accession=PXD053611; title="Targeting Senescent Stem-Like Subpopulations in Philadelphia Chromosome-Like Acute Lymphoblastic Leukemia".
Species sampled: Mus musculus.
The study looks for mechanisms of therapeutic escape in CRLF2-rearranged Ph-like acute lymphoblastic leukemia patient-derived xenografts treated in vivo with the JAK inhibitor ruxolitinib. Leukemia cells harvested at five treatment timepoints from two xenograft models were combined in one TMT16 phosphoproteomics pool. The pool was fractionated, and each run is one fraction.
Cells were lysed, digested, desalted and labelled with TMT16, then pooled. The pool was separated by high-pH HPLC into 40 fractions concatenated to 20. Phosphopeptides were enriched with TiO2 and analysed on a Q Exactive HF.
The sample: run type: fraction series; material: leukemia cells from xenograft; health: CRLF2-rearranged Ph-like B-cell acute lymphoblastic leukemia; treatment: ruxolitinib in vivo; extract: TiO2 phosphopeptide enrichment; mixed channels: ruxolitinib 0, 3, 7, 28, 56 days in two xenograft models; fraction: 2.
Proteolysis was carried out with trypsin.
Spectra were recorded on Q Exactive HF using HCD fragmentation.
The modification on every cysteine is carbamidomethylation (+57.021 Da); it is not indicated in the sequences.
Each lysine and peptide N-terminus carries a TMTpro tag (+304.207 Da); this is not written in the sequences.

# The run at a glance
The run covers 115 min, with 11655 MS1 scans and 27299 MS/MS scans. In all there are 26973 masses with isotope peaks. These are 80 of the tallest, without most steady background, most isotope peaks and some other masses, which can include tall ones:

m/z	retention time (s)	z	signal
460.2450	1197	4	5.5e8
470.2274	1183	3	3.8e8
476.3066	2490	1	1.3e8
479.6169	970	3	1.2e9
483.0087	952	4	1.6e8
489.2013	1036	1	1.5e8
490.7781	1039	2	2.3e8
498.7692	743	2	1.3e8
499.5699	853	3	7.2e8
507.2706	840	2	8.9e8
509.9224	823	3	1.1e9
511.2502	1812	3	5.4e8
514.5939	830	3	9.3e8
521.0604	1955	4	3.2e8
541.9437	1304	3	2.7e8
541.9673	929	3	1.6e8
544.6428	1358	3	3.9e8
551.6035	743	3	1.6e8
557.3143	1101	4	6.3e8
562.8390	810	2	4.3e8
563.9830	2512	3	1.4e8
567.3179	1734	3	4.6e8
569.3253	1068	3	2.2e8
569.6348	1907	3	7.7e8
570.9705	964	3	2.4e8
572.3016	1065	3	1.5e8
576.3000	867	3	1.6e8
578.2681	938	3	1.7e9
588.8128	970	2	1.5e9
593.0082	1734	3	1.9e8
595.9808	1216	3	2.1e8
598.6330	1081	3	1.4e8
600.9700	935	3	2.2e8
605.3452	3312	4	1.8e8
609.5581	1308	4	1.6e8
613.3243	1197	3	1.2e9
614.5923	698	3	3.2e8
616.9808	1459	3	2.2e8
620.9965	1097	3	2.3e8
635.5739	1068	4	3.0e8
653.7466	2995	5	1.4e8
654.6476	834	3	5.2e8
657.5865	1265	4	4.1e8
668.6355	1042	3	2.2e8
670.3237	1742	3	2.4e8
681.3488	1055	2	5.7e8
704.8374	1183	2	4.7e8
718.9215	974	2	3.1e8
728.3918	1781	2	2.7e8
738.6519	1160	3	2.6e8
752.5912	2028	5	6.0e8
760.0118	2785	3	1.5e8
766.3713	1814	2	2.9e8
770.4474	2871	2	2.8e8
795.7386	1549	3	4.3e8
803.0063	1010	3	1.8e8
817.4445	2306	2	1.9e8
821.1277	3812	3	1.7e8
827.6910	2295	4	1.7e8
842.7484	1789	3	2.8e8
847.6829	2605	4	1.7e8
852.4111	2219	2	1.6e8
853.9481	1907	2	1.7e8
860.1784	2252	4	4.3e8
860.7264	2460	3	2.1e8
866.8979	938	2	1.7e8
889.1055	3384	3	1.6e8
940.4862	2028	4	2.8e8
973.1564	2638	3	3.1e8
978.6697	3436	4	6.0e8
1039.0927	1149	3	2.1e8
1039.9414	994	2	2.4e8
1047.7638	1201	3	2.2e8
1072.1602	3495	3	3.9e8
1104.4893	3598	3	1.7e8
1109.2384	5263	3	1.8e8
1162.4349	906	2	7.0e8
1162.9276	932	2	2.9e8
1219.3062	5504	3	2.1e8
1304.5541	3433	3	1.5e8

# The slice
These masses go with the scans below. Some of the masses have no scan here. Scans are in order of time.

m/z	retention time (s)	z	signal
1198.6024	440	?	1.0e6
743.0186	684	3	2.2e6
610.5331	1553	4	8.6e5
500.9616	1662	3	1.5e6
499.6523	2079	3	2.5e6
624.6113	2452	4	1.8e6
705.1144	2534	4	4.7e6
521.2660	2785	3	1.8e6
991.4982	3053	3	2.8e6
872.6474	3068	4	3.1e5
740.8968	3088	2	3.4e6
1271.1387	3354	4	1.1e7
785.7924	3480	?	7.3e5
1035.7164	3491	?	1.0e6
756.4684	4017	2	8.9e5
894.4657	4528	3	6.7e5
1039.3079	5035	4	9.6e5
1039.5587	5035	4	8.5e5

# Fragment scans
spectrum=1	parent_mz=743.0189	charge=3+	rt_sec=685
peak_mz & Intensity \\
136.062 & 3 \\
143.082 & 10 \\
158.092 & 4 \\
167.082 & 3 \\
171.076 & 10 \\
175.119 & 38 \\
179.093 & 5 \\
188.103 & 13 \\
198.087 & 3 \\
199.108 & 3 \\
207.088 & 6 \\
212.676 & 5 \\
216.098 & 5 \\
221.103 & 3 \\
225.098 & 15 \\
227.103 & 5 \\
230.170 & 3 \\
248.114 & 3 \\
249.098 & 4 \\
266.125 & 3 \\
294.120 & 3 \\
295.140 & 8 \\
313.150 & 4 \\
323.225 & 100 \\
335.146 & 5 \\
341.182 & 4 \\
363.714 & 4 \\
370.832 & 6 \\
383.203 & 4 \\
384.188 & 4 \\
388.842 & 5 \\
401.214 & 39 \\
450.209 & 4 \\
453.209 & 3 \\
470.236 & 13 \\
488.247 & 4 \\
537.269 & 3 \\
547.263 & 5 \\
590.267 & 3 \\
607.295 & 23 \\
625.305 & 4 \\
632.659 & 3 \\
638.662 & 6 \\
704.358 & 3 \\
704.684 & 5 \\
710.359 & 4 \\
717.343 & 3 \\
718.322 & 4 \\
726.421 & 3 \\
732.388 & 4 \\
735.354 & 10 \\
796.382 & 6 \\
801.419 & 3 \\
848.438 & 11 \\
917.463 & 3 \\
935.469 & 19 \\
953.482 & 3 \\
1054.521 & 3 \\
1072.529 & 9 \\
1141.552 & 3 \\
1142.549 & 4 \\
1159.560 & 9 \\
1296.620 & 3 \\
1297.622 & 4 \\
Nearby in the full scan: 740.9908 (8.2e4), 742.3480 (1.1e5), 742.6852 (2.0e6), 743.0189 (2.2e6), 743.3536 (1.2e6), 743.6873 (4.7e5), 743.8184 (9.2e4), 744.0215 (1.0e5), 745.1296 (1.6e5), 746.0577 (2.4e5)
Interpretation: NTPSQHSHSIQHS[+79.9663]PER at M+1 (probable, 85%)
Annotated peaks: y3+ 401.214, y1+ 175.119, y5-H3PO4+ 607.295, y8-H3PO4+ 935.469, y4-H3PO4+ 470.236, y7-H3PO4+ 848.438, y6-H3PO4+ 735.354, y9-H3PO4+ 1072.529, y10-H3PO4+ 1159.560, int PSQ-H2O 295.140, y3-H2O+ 383.203, y3-NH3+ 384.188, int PSQH 450.209, y1-NH3+ 158.092, int PSQ 313.150, y11-H3PO4+ isotope 1297.622, y11-H3PO4+ 1296.620

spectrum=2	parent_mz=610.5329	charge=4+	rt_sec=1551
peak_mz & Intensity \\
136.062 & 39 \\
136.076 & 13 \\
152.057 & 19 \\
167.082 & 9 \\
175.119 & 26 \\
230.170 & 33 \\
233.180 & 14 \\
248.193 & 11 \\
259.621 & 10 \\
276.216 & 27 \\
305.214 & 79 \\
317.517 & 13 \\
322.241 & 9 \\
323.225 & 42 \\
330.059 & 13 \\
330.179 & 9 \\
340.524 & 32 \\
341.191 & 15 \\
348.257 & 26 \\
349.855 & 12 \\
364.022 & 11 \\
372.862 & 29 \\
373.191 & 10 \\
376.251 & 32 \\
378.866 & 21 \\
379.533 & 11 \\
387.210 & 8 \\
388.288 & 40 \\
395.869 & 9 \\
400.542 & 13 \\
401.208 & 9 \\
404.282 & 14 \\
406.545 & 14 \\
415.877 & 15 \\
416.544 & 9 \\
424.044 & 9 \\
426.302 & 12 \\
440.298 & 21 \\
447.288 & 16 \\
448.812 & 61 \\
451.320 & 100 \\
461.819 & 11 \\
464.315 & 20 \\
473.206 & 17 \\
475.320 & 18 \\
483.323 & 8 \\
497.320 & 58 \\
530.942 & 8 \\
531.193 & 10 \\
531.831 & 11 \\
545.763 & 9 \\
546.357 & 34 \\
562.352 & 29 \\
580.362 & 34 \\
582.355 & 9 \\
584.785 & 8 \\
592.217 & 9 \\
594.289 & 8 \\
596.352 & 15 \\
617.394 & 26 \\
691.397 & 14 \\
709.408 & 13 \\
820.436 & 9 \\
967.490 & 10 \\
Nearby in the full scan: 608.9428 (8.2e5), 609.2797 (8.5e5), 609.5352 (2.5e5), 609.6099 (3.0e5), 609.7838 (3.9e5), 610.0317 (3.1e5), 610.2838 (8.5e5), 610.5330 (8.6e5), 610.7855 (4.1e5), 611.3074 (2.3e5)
Interpretation: VAEFT[+79.9663]T[+79.9663]NLMEEEEK at M+1 (likely, 80%)
Annotated peaks: y1+ 451.320, tag ion 305.214, y2+ 580.362, y2-H2O+ 562.352, b2+ 475.320, y3-H2O+ 691.397, b1+ 404.282, y3+ 709.408, y5+ 967.490, y4-H2O+ 820.436

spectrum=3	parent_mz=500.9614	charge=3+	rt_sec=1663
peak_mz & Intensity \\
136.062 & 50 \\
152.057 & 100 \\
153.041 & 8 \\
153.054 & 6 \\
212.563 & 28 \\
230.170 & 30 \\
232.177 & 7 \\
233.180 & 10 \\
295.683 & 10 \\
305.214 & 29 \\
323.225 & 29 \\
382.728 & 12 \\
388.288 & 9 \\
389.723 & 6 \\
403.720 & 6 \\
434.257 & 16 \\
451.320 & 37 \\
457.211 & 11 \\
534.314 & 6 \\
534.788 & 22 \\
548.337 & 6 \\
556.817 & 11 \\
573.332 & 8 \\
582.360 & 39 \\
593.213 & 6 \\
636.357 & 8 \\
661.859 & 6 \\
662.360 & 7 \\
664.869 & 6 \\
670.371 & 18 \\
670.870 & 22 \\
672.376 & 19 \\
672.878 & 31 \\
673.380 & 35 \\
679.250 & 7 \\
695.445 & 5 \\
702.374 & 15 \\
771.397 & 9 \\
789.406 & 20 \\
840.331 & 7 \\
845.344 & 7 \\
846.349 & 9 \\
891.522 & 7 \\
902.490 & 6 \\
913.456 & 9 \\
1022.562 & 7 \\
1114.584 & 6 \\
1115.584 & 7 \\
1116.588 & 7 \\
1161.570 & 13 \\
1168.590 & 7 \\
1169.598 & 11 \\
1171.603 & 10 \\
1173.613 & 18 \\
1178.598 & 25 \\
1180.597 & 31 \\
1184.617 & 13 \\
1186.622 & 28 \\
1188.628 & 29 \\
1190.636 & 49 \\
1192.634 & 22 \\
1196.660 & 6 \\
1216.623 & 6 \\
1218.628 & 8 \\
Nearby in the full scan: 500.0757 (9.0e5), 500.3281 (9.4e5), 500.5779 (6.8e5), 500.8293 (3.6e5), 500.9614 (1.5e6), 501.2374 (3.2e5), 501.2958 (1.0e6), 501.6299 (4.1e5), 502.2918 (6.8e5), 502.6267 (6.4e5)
Interpretation: ERESIMK (confident, 99%)
Annotated peaks: y2+ 582.360, y1+ 451.320, tag ion 305.214, b4-NH3+ 789.406, b1+ 434.257, b3-NH3+ 702.374, b2++ 295.683, b2-NH3+ 573.332, y6++ 534.314, b5-NH3+ 902.490, b4++ 403.720, y3+ 695.445

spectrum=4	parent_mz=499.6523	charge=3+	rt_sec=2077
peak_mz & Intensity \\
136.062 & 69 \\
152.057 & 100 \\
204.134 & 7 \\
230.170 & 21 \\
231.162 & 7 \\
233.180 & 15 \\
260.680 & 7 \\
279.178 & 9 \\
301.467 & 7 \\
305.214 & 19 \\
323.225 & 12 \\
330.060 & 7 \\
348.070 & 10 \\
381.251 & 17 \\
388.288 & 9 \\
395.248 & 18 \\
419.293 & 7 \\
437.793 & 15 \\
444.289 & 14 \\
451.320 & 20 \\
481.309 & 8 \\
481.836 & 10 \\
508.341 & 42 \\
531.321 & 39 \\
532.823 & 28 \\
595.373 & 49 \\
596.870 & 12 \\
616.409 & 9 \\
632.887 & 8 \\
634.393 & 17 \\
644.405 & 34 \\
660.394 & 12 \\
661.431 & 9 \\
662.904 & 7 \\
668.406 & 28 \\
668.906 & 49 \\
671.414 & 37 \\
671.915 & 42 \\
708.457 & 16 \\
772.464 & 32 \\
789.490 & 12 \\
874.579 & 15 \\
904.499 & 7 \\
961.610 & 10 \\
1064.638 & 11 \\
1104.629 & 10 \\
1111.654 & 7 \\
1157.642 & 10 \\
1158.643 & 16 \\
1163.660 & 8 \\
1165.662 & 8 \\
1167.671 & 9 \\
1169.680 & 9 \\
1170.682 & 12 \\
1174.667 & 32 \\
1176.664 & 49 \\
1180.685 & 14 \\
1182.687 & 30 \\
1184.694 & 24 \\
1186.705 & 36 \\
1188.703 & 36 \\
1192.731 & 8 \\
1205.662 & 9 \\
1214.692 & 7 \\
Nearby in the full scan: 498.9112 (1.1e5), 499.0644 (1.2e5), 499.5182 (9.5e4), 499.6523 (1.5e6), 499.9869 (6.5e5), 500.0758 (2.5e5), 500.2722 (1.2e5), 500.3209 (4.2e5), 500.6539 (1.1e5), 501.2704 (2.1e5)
Interpretation: RSLQLSGK (confident, 99%)
Annotated peaks: y3+ 595.373, y2+ 508.341, b2-NH3+ 531.321, b3-NH3+ 644.405, b4-NH3+ 772.464, y1+ 451.320, tag ion 305.214, b4++ 395.248, y4+ 708.457, b4+ 789.490, b3+ 661.431, b1++ 231.162

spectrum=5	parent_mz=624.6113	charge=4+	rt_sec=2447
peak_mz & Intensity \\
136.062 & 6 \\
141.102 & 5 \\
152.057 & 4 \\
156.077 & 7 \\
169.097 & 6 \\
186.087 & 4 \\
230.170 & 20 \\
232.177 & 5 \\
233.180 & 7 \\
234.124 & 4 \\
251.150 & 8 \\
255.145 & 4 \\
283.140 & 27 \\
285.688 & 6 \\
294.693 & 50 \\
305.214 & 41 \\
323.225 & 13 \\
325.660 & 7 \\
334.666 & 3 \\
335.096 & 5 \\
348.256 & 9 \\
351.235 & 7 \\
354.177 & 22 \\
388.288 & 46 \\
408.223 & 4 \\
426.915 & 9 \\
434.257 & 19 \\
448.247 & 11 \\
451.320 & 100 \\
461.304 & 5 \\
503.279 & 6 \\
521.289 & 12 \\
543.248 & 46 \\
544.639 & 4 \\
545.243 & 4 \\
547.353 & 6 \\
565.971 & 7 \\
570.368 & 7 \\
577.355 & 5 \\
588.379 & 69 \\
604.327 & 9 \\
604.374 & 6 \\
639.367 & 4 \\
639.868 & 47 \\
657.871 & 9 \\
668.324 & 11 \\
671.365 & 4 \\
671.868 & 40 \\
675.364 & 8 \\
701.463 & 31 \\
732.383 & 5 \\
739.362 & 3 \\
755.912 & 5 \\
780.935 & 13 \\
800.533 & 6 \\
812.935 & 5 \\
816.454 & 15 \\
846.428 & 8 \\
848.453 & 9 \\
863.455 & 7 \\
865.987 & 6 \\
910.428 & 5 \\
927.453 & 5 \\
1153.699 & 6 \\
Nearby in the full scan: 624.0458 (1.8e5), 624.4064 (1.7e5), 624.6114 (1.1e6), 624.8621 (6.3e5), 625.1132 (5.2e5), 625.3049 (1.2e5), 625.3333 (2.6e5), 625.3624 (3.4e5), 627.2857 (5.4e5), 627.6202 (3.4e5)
Interpretation: ESM[+15.9949]AGNKPANAVLHK (confident, 99%)
Annotated peaks: y1+ 451.320, y2+ 588.379, y2++ 294.693, tag ion 305.214, b7++ 671.868, y3+ 701.463, int PAN 283.140, int PANA 354.177, b1+ 434.257, b2+ 521.289, b3+ 668.324, b11++ 848.453, b3-CH4SO+ 604.327, int LH 251.150, b4-CH4SO+ 675.364, b6-CH4SO+ 846.428, y2-H2O+ 570.368, y3++ 351.235, int PA 169.097, y8+ 1153.699, b2-H2O+ 503.279, int NK 547.353, int GNK 604.374, y4+ 800.533, b10++ 812.935, b6+ 910.428, b9++ 755.912, b5-CH4SO+ 732.383, y8++ 577.355, int PA-CO 141.102, int AN 186.087, b4+ 739.362

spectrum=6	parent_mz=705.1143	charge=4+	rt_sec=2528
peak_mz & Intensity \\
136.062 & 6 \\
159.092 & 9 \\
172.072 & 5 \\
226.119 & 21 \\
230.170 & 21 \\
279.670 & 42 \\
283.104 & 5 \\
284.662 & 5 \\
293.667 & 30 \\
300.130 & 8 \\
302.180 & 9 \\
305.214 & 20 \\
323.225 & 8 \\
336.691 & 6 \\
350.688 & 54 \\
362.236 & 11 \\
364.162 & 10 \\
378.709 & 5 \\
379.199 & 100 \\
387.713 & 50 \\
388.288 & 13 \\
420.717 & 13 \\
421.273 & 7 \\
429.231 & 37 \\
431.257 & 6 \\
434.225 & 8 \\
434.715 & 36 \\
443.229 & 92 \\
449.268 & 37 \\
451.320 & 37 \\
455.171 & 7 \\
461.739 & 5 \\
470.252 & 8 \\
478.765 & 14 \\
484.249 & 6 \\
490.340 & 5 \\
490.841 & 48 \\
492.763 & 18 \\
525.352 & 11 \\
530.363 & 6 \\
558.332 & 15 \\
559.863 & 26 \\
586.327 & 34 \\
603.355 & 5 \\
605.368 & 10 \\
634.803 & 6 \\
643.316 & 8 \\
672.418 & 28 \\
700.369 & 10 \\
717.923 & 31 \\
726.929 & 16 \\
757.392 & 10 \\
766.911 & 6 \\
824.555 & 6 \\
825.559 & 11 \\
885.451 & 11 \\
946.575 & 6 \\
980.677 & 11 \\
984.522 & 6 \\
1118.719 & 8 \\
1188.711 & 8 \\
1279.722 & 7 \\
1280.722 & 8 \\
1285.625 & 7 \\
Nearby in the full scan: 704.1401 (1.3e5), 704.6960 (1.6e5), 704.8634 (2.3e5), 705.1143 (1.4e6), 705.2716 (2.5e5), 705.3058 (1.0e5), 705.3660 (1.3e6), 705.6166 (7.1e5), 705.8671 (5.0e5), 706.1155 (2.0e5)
Interpretation: GSHNGQVWDPQCS[+79.9663]PKK (confident, 99%)
Annotated peaks: b5++ 379.199, b6++ 443.229, b4++ 350.688, y3++ 490.841, b2+ 449.268, y1+ 451.320, b6-NH3++ 434.715, b3+ 586.327, y7-H3PO4++ 717.923, b3++ 293.667, int PQ 226.119, tag ion 305.214, b7++ 492.763, a3+ 558.332, y3+ 980.677, b6+ 885.451, y4-H3PO4++ 525.352, b1+ 362.236, y5-H3PO4++ 605.368, b4+ 700.369, b5+ 757.392, imm. W 159.092, b6-H2O++ 434.225, int NGQ 300.130, b9++ 643.316, b9+ 1285.625, a2+ 421.273, b7-NH3++ 484.249, b2-H2O+ 431.257, b9-NH3++ 634.803, int PK 530.363, y7++ 766.911, b7+ 984.522, b3-H2O++ 284.662, int NG 172.072

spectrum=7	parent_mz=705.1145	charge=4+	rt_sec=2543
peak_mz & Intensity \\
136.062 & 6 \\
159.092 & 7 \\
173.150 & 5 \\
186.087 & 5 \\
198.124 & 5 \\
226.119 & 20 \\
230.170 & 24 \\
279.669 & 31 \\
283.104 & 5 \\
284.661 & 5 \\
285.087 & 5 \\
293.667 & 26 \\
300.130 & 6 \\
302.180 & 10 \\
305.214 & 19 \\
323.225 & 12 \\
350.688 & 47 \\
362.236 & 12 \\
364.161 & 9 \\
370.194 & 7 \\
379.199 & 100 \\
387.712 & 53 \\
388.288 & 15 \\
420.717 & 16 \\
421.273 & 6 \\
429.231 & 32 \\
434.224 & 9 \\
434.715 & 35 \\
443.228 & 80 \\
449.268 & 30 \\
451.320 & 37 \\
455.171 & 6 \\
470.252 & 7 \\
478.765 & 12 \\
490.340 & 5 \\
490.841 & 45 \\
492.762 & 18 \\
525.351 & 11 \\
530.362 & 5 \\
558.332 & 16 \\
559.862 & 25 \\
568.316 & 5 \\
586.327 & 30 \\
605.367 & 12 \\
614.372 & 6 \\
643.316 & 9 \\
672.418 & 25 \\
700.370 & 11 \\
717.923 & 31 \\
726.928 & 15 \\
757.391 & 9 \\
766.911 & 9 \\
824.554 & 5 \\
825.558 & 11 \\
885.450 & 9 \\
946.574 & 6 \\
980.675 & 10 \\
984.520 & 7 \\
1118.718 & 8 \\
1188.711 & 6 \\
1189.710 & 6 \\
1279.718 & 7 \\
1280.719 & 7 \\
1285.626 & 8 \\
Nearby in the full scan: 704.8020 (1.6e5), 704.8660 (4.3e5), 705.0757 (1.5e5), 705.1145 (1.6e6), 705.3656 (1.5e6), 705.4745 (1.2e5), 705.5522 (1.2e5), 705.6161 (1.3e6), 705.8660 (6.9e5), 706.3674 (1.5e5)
The same precursor as scan 6 and at about the same time. Recurring here: scan 6's b7+, b7++, b9+, b9++, y1+, y3+, y3++ and y7++.
Interpretation: GSHNGQVWDPQCS[+79.9663]PKK (confident, 99%)
Annotated peaks: b5++ 379.199, b6++ 443.228, b4++ 350.688, y3++ 490.841, y1+ 451.320, b6-NH3++ 434.715, y7-H3PO4++ 717.923, b2+ 449.268, b3+ 586.327, b3++ 293.667, int PQ 226.119, tag ion 305.214, b7++ 492.762, a3+ 558.332, b1+ 362.236, y5-H3PO4++ 605.367, b4+ 700.370, y4-H3PO4++ 525.351, y3+ 980.675, b5+ 757.391, b6+ 885.450, b6-H2O++ 434.224, b9++ 643.316, y7++ 766.911, b9+ 1285.626, imm. W 159.092, b7+ 984.520, b5-H2O++ 370.194, a2+ 421.273, int NGQ 300.130, int GQ 186.087, int PK 530.362, b3-H2O+ 568.316, int PQ-CO 198.124, b3-H2O++ 284.661

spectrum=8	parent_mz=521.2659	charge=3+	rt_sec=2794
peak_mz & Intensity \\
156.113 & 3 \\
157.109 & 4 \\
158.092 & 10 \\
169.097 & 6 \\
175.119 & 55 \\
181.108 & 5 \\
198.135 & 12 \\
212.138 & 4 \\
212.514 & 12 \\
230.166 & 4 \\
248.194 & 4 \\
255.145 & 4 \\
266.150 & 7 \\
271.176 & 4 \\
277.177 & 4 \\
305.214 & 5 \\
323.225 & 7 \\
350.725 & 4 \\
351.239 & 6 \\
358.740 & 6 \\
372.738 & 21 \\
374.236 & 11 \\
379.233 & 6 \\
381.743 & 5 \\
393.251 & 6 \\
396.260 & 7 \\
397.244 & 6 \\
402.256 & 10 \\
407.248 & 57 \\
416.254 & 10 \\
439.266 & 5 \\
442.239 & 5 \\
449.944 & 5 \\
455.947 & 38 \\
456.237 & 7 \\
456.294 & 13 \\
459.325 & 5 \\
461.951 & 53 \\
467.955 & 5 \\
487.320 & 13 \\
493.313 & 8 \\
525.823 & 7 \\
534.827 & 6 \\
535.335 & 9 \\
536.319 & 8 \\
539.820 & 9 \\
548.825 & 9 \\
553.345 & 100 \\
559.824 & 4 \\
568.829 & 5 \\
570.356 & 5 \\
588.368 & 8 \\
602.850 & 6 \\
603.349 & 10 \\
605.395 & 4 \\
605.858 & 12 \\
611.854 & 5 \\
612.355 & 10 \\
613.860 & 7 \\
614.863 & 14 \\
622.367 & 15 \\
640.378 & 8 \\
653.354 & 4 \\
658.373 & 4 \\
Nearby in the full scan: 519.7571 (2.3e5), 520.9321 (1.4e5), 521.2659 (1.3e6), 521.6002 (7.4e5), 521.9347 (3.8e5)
Interpretation: S[+79.9663]LTRS[+79.9663]PPAIR (likely, 80%); else SLT[+79.9663]RS[+79.9663]PPAIR (unlikely, 15%)
These differ only in where the modification sits.
Annotated peaks for the leading candidate: y5+ 553.345, y1+ 175.119, b4-H3PO4++ 372.738, y6-H3PO4+ 622.367, b2-H3PO4+ 487.320, y4+ 456.294, y1-NH3+ 158.092, b3-H3PO4+ 588.368, y5-NH3+ 536.319, int PPA 266.150, b5-H3PO4++ 456.237, int PPAI 379.233, tag ion 305.214, y4-NH3+ 439.266, y2-NH3+ 271.176, y5++ 277.177, y1-H2O+ 157.109

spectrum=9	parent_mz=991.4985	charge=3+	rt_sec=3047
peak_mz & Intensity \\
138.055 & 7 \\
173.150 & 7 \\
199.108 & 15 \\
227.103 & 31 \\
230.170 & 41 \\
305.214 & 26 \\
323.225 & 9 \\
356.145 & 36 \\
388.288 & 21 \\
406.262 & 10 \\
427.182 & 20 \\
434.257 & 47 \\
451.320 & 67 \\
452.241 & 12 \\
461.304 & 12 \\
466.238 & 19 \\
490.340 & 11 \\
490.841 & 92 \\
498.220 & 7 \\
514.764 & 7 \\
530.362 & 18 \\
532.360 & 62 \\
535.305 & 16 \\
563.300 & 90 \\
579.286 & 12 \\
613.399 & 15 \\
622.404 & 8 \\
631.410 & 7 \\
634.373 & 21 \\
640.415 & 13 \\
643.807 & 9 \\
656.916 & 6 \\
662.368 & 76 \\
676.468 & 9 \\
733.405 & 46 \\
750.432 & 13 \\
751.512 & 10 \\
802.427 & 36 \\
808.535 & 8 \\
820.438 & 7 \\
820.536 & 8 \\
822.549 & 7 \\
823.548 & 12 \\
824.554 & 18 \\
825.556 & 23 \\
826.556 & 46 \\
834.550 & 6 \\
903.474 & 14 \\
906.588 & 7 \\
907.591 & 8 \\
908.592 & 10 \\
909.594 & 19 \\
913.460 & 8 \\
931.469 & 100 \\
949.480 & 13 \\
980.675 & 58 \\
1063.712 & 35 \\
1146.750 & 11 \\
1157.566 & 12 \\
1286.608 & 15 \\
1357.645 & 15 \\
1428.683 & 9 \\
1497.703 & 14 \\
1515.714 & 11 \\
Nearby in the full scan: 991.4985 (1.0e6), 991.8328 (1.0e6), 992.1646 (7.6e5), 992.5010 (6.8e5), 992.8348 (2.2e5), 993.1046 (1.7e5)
Interpretation: EEVASEPEEAAS[+79.9663]PTT[+79.9663]PKK (possible, 50%); else EEVAS[+79.9663]EPEEAASPTT[+79.9663]PKK (possible, 45%)
These differ only in where the modification sits.
Annotated peaks for the leading candidate: b6-H2O+ 931.469, y3++ 490.841, b2+ 563.300, b3+ 662.368, y1+ 451.320, y4-H3PO4++ 532.360, y3+ 980.675, b1+ 434.257, b4+ 733.405, int EPE 356.145, b5-H2O+ 802.427, y4-H3PO4+ 1063.712, int EP 227.103, tag ion 305.214, a3+ 634.373, int PEEA 427.182, int PK 530.362, a2+ 535.305, b9-H2O+ 1286.608, b10-H2O+ 1357.645, int PT 199.108, b6+ 949.480, y8-H3PO4++ 750.432, b8-H2O+ 1157.566, b12-H3PO4+ 1515.714, a1+ 406.262, b11-H2O+ 1428.683, int PEEAA 498.220, b5+ 820.438, y6-H3PO4++ 631.410

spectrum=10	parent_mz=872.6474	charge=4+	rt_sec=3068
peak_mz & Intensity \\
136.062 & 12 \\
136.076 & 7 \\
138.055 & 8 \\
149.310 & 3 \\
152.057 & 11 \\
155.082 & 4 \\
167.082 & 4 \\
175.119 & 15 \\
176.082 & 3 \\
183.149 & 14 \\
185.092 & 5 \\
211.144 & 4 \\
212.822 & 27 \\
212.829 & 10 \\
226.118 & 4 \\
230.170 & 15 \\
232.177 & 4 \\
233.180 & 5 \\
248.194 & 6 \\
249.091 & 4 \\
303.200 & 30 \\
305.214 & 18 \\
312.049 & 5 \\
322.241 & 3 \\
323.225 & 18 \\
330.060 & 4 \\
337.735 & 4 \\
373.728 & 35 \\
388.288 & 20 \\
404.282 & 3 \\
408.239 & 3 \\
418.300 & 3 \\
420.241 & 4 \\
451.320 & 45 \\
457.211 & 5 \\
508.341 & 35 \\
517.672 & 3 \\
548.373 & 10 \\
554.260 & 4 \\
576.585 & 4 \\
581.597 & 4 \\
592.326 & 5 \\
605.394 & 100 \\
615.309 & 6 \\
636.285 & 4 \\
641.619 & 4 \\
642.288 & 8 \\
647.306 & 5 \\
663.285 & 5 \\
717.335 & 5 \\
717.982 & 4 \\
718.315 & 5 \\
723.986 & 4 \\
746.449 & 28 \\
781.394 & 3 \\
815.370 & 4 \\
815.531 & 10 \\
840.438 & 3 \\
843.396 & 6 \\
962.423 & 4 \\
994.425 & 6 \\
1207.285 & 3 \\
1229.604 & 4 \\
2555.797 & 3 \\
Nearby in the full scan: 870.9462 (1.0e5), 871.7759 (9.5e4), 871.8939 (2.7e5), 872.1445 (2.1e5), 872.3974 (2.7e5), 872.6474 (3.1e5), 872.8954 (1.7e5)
Interpretation: GRLDS[+79.9663]SEM[+15.9949]DHSENEDYTMSSPLPGK at M+1 (likely, 80%); else GRLDSSEMDHSENEDYTM[+15.9949]SS[+79.9663]PLPGK at M+1 (unlikely, 5%)
These differ only in where the modification sits.
Annotated peaks for the leading candidate: y3+ 605.394, y1+ 451.320, b4++ 373.728, y2+ 508.341, y3++ 303.200, b4+ 746.449, tag ion 305.214, int PL-CO 183.149, y5+ 815.531, imm. Y 136.076, b9-H3PO4++ 647.306, int SP 185.092, int PL 211.144, int PG 155.082, int SP-H2O 167.082, b5-H3PO4++ 408.239

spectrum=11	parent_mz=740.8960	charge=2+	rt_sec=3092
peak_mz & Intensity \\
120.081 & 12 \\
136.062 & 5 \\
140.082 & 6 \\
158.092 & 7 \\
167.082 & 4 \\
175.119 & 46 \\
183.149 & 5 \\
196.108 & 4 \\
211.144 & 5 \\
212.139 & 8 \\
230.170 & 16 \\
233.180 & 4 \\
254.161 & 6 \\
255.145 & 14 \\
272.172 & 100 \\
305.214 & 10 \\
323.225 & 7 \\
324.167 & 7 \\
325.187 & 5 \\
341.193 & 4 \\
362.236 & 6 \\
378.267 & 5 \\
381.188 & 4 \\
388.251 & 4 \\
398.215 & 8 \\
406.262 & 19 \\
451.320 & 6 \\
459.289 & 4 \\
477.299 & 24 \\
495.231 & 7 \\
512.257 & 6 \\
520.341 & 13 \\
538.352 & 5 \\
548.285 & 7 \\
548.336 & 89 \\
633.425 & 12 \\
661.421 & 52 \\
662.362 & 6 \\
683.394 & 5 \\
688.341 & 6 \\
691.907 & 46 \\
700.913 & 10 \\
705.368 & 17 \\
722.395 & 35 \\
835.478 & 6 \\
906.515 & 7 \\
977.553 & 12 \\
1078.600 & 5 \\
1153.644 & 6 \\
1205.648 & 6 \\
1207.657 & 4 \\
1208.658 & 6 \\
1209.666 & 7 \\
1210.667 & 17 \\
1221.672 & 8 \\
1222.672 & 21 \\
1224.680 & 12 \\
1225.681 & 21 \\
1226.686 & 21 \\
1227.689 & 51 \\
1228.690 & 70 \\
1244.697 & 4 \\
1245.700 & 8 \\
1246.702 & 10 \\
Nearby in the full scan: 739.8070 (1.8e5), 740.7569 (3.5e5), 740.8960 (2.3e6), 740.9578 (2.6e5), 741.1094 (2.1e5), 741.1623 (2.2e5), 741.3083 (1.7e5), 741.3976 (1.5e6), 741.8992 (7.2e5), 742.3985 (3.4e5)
Interpretation: TAAIPINGS[+79.9663]PR (confident, 99%)
Annotated peaks: y2+ 272.172, b3+ 548.336, b4+ 661.421, y1+ 175.119, prec-H3PO4++ 691.907, y7-H3PO4+ 722.395, b2+ 477.299, b1+ 406.262, y2-NH3+ 255.145, a3+ 520.341, y10-H3PO4+ 977.553, a4+ 633.425, tag ion 305.214, y4-H3PO4+ 398.215, y1-NH3+ 158.092, y9-H3PO4+ 906.515, y5-H3PO4+ 512.257, y8-H3PO4+ 835.478, y2-H2O+ 254.161, int IP 211.144, int PIN 325.187, int IP-CO 183.149, a1+ 378.267, y3-H3PO4+ 341.193, b2-H2O+ 459.289

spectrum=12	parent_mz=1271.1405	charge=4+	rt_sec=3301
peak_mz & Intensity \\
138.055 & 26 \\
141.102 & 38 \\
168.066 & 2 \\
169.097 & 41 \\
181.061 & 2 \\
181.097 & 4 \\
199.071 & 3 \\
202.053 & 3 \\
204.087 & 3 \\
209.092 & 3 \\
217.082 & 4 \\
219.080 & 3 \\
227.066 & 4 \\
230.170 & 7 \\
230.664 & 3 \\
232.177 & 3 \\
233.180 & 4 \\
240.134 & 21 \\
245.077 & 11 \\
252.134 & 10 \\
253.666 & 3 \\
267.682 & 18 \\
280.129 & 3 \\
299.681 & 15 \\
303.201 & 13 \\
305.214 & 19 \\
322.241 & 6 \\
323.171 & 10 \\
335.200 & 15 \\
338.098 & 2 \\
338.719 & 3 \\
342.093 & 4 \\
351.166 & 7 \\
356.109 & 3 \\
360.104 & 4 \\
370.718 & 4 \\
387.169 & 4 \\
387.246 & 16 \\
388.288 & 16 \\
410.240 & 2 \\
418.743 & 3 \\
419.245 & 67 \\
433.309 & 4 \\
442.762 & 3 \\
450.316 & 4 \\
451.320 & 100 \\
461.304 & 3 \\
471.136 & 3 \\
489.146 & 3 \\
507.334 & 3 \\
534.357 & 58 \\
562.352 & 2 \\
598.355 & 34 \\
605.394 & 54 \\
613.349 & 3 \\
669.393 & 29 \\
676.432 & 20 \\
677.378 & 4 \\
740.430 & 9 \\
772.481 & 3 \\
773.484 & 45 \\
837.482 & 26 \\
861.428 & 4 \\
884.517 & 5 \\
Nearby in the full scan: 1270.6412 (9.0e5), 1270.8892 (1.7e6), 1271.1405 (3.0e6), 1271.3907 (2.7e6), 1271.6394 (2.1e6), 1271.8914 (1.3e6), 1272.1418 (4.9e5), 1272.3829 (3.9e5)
Interpretation: not identified

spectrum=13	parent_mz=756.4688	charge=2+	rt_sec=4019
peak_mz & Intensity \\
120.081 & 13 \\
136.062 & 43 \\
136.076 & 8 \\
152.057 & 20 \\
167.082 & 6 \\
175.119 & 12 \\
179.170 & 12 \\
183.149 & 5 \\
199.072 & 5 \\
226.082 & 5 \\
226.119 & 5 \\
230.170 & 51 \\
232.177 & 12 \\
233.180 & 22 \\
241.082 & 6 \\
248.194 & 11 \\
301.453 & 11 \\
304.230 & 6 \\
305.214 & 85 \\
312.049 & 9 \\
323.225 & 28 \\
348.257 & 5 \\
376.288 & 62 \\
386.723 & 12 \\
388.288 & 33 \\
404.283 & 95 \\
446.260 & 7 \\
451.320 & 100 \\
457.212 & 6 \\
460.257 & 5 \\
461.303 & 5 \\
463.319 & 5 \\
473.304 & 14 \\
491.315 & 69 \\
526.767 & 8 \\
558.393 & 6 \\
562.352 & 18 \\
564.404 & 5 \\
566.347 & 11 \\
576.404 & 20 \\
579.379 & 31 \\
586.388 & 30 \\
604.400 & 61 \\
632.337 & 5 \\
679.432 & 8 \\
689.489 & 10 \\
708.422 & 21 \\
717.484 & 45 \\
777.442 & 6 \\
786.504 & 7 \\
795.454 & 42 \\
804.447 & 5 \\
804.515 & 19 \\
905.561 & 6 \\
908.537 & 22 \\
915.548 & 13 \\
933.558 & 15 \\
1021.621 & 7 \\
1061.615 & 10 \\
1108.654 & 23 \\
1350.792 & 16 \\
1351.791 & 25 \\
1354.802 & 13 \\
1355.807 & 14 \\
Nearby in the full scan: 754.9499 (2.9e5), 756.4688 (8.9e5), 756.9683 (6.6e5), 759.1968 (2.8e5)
Interpretation: VSLLSEQK (confident, 99%)
Annotated peaks: y1+ 451.320, b1+ 404.283, tag ion 305.214, b2+ 491.315, a1+ 376.288, b3+ 604.400, b4+ 717.484, y4+ 795.454, y2+ 579.379, b3-H2O+ 586.388, y7+ 1108.654, y5+ 908.537, y3+ 708.422, a3+ 576.404, b5+ 804.515, y2-NH3+ 562.352, b6+ 933.558, b2-H2O+ 473.304, b6-H2O+ 915.548, b7+ 1061.615, a4+ 689.489, b5-H2O+ 786.504, y5-NH3++ 446.260, y6+ 1021.621, y4-H2O+ 777.442, a6+ 905.561, a2+ 463.319

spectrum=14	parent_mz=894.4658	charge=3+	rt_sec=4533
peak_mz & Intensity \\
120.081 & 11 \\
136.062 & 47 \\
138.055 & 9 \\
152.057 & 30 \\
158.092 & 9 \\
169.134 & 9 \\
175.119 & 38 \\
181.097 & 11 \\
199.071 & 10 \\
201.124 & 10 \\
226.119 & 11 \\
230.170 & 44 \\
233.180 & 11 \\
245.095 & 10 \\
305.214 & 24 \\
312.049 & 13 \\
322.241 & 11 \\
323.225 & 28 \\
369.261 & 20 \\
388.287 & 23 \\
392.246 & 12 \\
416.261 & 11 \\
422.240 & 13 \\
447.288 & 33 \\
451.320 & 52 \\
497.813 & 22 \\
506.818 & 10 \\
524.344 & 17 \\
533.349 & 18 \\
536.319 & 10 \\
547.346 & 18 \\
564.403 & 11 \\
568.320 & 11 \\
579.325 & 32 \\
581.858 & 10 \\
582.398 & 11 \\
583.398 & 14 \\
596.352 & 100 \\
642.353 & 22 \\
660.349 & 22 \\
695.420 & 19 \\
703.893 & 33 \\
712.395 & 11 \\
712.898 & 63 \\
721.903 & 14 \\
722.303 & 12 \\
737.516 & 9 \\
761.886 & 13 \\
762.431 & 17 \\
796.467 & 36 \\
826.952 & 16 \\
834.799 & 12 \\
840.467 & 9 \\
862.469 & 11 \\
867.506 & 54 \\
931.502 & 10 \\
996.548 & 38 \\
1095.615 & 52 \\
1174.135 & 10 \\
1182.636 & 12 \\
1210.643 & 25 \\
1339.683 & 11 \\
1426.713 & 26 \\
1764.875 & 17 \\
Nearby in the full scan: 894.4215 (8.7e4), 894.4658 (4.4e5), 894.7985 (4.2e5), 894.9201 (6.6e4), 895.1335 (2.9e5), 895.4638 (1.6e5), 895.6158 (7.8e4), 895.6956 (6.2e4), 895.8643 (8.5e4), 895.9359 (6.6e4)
Interpretation: KSS[+79.9663]TVSEDVEATVPM[+15.9949]LQR (likely, 80%); else KS[+79.9663]STVSEDVEATVPM[+15.9949]LQR (unlikely, 15%)
These differ only in where the modification sits.
Annotated peaks for the leading candidate: y5-CH4SO+ 596.352, b8-H3PO4++ 712.898, y8-CH4SO+ 867.506, y10-CH4SO+ 1095.615, y1+ 175.119, y9-CH4SO+ 996.548, y7-CH4SO+ 796.467, b3-H3PO4++ 447.288, y13-CH4SO+ 1426.713, y11-CH4SO+ 1210.643, tag ion 305.214, b4-H3PO4++ 497.813, y5+ 660.349, b1++ 369.261, y6-CH4SO+ 695.420, b5-H3PO4++ 547.346, b9-H3PO4++ 762.431, b10-H3PO4++ 826.952, b8++ 761.886, y3+ 416.261, b11-H3PO4++ 862.469, y12-CH4SO+ 1339.683, y8+ 931.502, y1-NH3+ 158.092, b1+ 737.516

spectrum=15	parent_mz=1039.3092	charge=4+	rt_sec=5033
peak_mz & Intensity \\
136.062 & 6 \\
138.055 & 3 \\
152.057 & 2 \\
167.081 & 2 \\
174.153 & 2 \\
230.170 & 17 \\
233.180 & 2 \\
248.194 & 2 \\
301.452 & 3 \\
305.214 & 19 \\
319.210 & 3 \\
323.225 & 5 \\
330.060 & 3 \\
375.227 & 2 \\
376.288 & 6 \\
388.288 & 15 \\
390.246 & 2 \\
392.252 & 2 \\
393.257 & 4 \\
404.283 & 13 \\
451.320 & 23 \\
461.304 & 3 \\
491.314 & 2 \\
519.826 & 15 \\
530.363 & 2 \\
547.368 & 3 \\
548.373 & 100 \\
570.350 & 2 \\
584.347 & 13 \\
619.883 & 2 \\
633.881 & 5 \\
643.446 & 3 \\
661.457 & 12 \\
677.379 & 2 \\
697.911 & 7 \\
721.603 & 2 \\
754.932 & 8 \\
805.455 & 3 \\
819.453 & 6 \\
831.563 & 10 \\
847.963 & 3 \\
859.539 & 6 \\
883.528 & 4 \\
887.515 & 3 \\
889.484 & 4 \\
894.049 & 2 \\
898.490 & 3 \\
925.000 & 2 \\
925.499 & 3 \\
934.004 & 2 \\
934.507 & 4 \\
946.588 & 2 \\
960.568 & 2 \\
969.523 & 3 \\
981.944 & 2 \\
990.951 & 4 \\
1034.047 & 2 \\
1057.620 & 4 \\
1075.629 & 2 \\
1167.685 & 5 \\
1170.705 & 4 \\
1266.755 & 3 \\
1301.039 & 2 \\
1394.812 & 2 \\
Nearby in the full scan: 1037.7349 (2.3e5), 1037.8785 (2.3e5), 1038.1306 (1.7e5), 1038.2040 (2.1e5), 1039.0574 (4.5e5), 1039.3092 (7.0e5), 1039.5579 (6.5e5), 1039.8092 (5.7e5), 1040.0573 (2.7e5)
Interpretation: VSKDEVQNEGTAAESDS[+79.9663]PLKEDGLLPK at M+1 (probable, 90%); else VSKDEVQNEGTAAES[+79.9663]DSPLKEDGLLPK at M+1 (unlikely, 5%)
These differ only in where the modification sits.
Annotated peaks for the leading candidate: y2+ 548.373, y1+ 451.320, tag ion 305.214, b4++ 519.826, b5++ 584.347, b1+ 404.283, y3+ 661.457, y5+ 831.563, b8++ 754.932, b7++ 697.911, y10++ 859.539, b9++ 819.453, a1+ 376.288, b6++ 633.881, b5+ 1167.685, b12++ isotope 934.507, b11-H2O++ 889.484, y7-H2O+ 1057.620, b11++ 898.490, b10++ 847.963, b6+ 1266.755, int PLKED 887.515, b13++ 969.523, y3-H2O+ 643.446, b12-NH3++ 925.499, y6+ 946.588, y7+ 1075.629, b7+ 1394.812, b2+ 491.314, int KDE 677.379, y11-H3PO4++ 894.049, b12++ 934.004, b12-H2O++ 925.000, y2-H2O+ 530.363, b14++ 1034.047

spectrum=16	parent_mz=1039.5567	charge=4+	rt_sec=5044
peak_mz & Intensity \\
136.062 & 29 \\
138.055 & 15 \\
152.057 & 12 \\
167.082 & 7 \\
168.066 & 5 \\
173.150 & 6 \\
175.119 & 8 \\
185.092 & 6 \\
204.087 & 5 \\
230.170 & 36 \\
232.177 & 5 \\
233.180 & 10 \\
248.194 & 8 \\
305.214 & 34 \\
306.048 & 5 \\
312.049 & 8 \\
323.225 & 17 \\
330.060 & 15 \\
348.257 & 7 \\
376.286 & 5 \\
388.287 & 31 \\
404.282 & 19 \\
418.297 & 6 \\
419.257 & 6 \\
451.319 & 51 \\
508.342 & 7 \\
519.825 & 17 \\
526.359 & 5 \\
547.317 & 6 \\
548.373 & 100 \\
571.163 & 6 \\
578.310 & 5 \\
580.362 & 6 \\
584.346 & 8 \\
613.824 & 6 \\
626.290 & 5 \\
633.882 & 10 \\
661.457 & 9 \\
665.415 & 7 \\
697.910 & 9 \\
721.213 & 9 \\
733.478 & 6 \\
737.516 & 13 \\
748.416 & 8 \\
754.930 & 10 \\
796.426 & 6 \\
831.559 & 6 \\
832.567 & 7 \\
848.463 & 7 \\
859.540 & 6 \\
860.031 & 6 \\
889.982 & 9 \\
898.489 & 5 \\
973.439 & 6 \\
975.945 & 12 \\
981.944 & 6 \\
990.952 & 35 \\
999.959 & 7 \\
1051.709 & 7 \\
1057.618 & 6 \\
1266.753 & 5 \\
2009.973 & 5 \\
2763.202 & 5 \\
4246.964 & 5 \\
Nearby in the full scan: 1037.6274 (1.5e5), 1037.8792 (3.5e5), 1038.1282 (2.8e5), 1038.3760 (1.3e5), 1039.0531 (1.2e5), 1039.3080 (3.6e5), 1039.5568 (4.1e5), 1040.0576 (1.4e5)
Interpretation: VSKDEVQNEGTAAESDS[+79.9663]PLKEDGLLPK at M+2 (likely, 70%); else VSKDEVQNEGTAAES[+79.9663]DSPLKEDGLLPK at M+2 (unlikely, 20%)
These differ only in where the modification sits.
Annotated peaks for the leading candidate: y2+ 548.373, y1+ 451.319, tag ion 305.214, b1+ 404.282, b4++ 519.825, b8++ 754.930, b6++ 633.882, b7++ 697.910, y3+ 661.457, b5++ 584.346, y5+ isotope 832.567, y5+ 831.559, y7-H2O+ 1057.618, y10++ 859.540, b11++ 898.489, b6+ 1266.753, a1+ 376.286

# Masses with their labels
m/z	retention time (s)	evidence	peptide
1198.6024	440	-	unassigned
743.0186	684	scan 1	NTPSQHSHSIQHS[+79.9663]PER at M+1
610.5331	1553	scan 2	VAEFT[+79.9663]T[+79.9663]NLMEEEEK at M+1 (uncertain)
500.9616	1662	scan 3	ERESIMK
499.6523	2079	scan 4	RSLQLSGK
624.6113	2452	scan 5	ESM[+15.9949]AGNKPANAVLHK
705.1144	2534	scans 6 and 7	GSHNGQVWDPQCS[+79.9663]PKK
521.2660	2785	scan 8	S[+79.9663]LTRS[+79.9663]PPAIR (site uncertain)
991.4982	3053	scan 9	EEVASEPEEAAS[+79.9663]PTT[+79.9663]PKK (site uncertain)
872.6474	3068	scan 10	GRLDS[+79.9663]SEM[+15.9949]DHSENEDYTMSSPLPGK at M+1 (site uncertain)
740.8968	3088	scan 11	TAAIPINGS[+79.9663]PR
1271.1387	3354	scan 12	unassigned
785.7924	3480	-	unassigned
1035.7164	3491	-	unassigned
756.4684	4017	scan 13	VSLLSEQK
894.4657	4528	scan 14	KSS[+79.9663]TVSEDVEATVPM[+15.9949]LQR (site uncertain)
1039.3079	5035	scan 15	VSKDEVQNEGTAAESDS[+79.9663]PLKEDGLLPK at M+1 (site uncertain)
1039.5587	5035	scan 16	VSKDEVQNEGTAAESDS[+79.9663]PLKEDGLLPK at M+2 (site uncertain)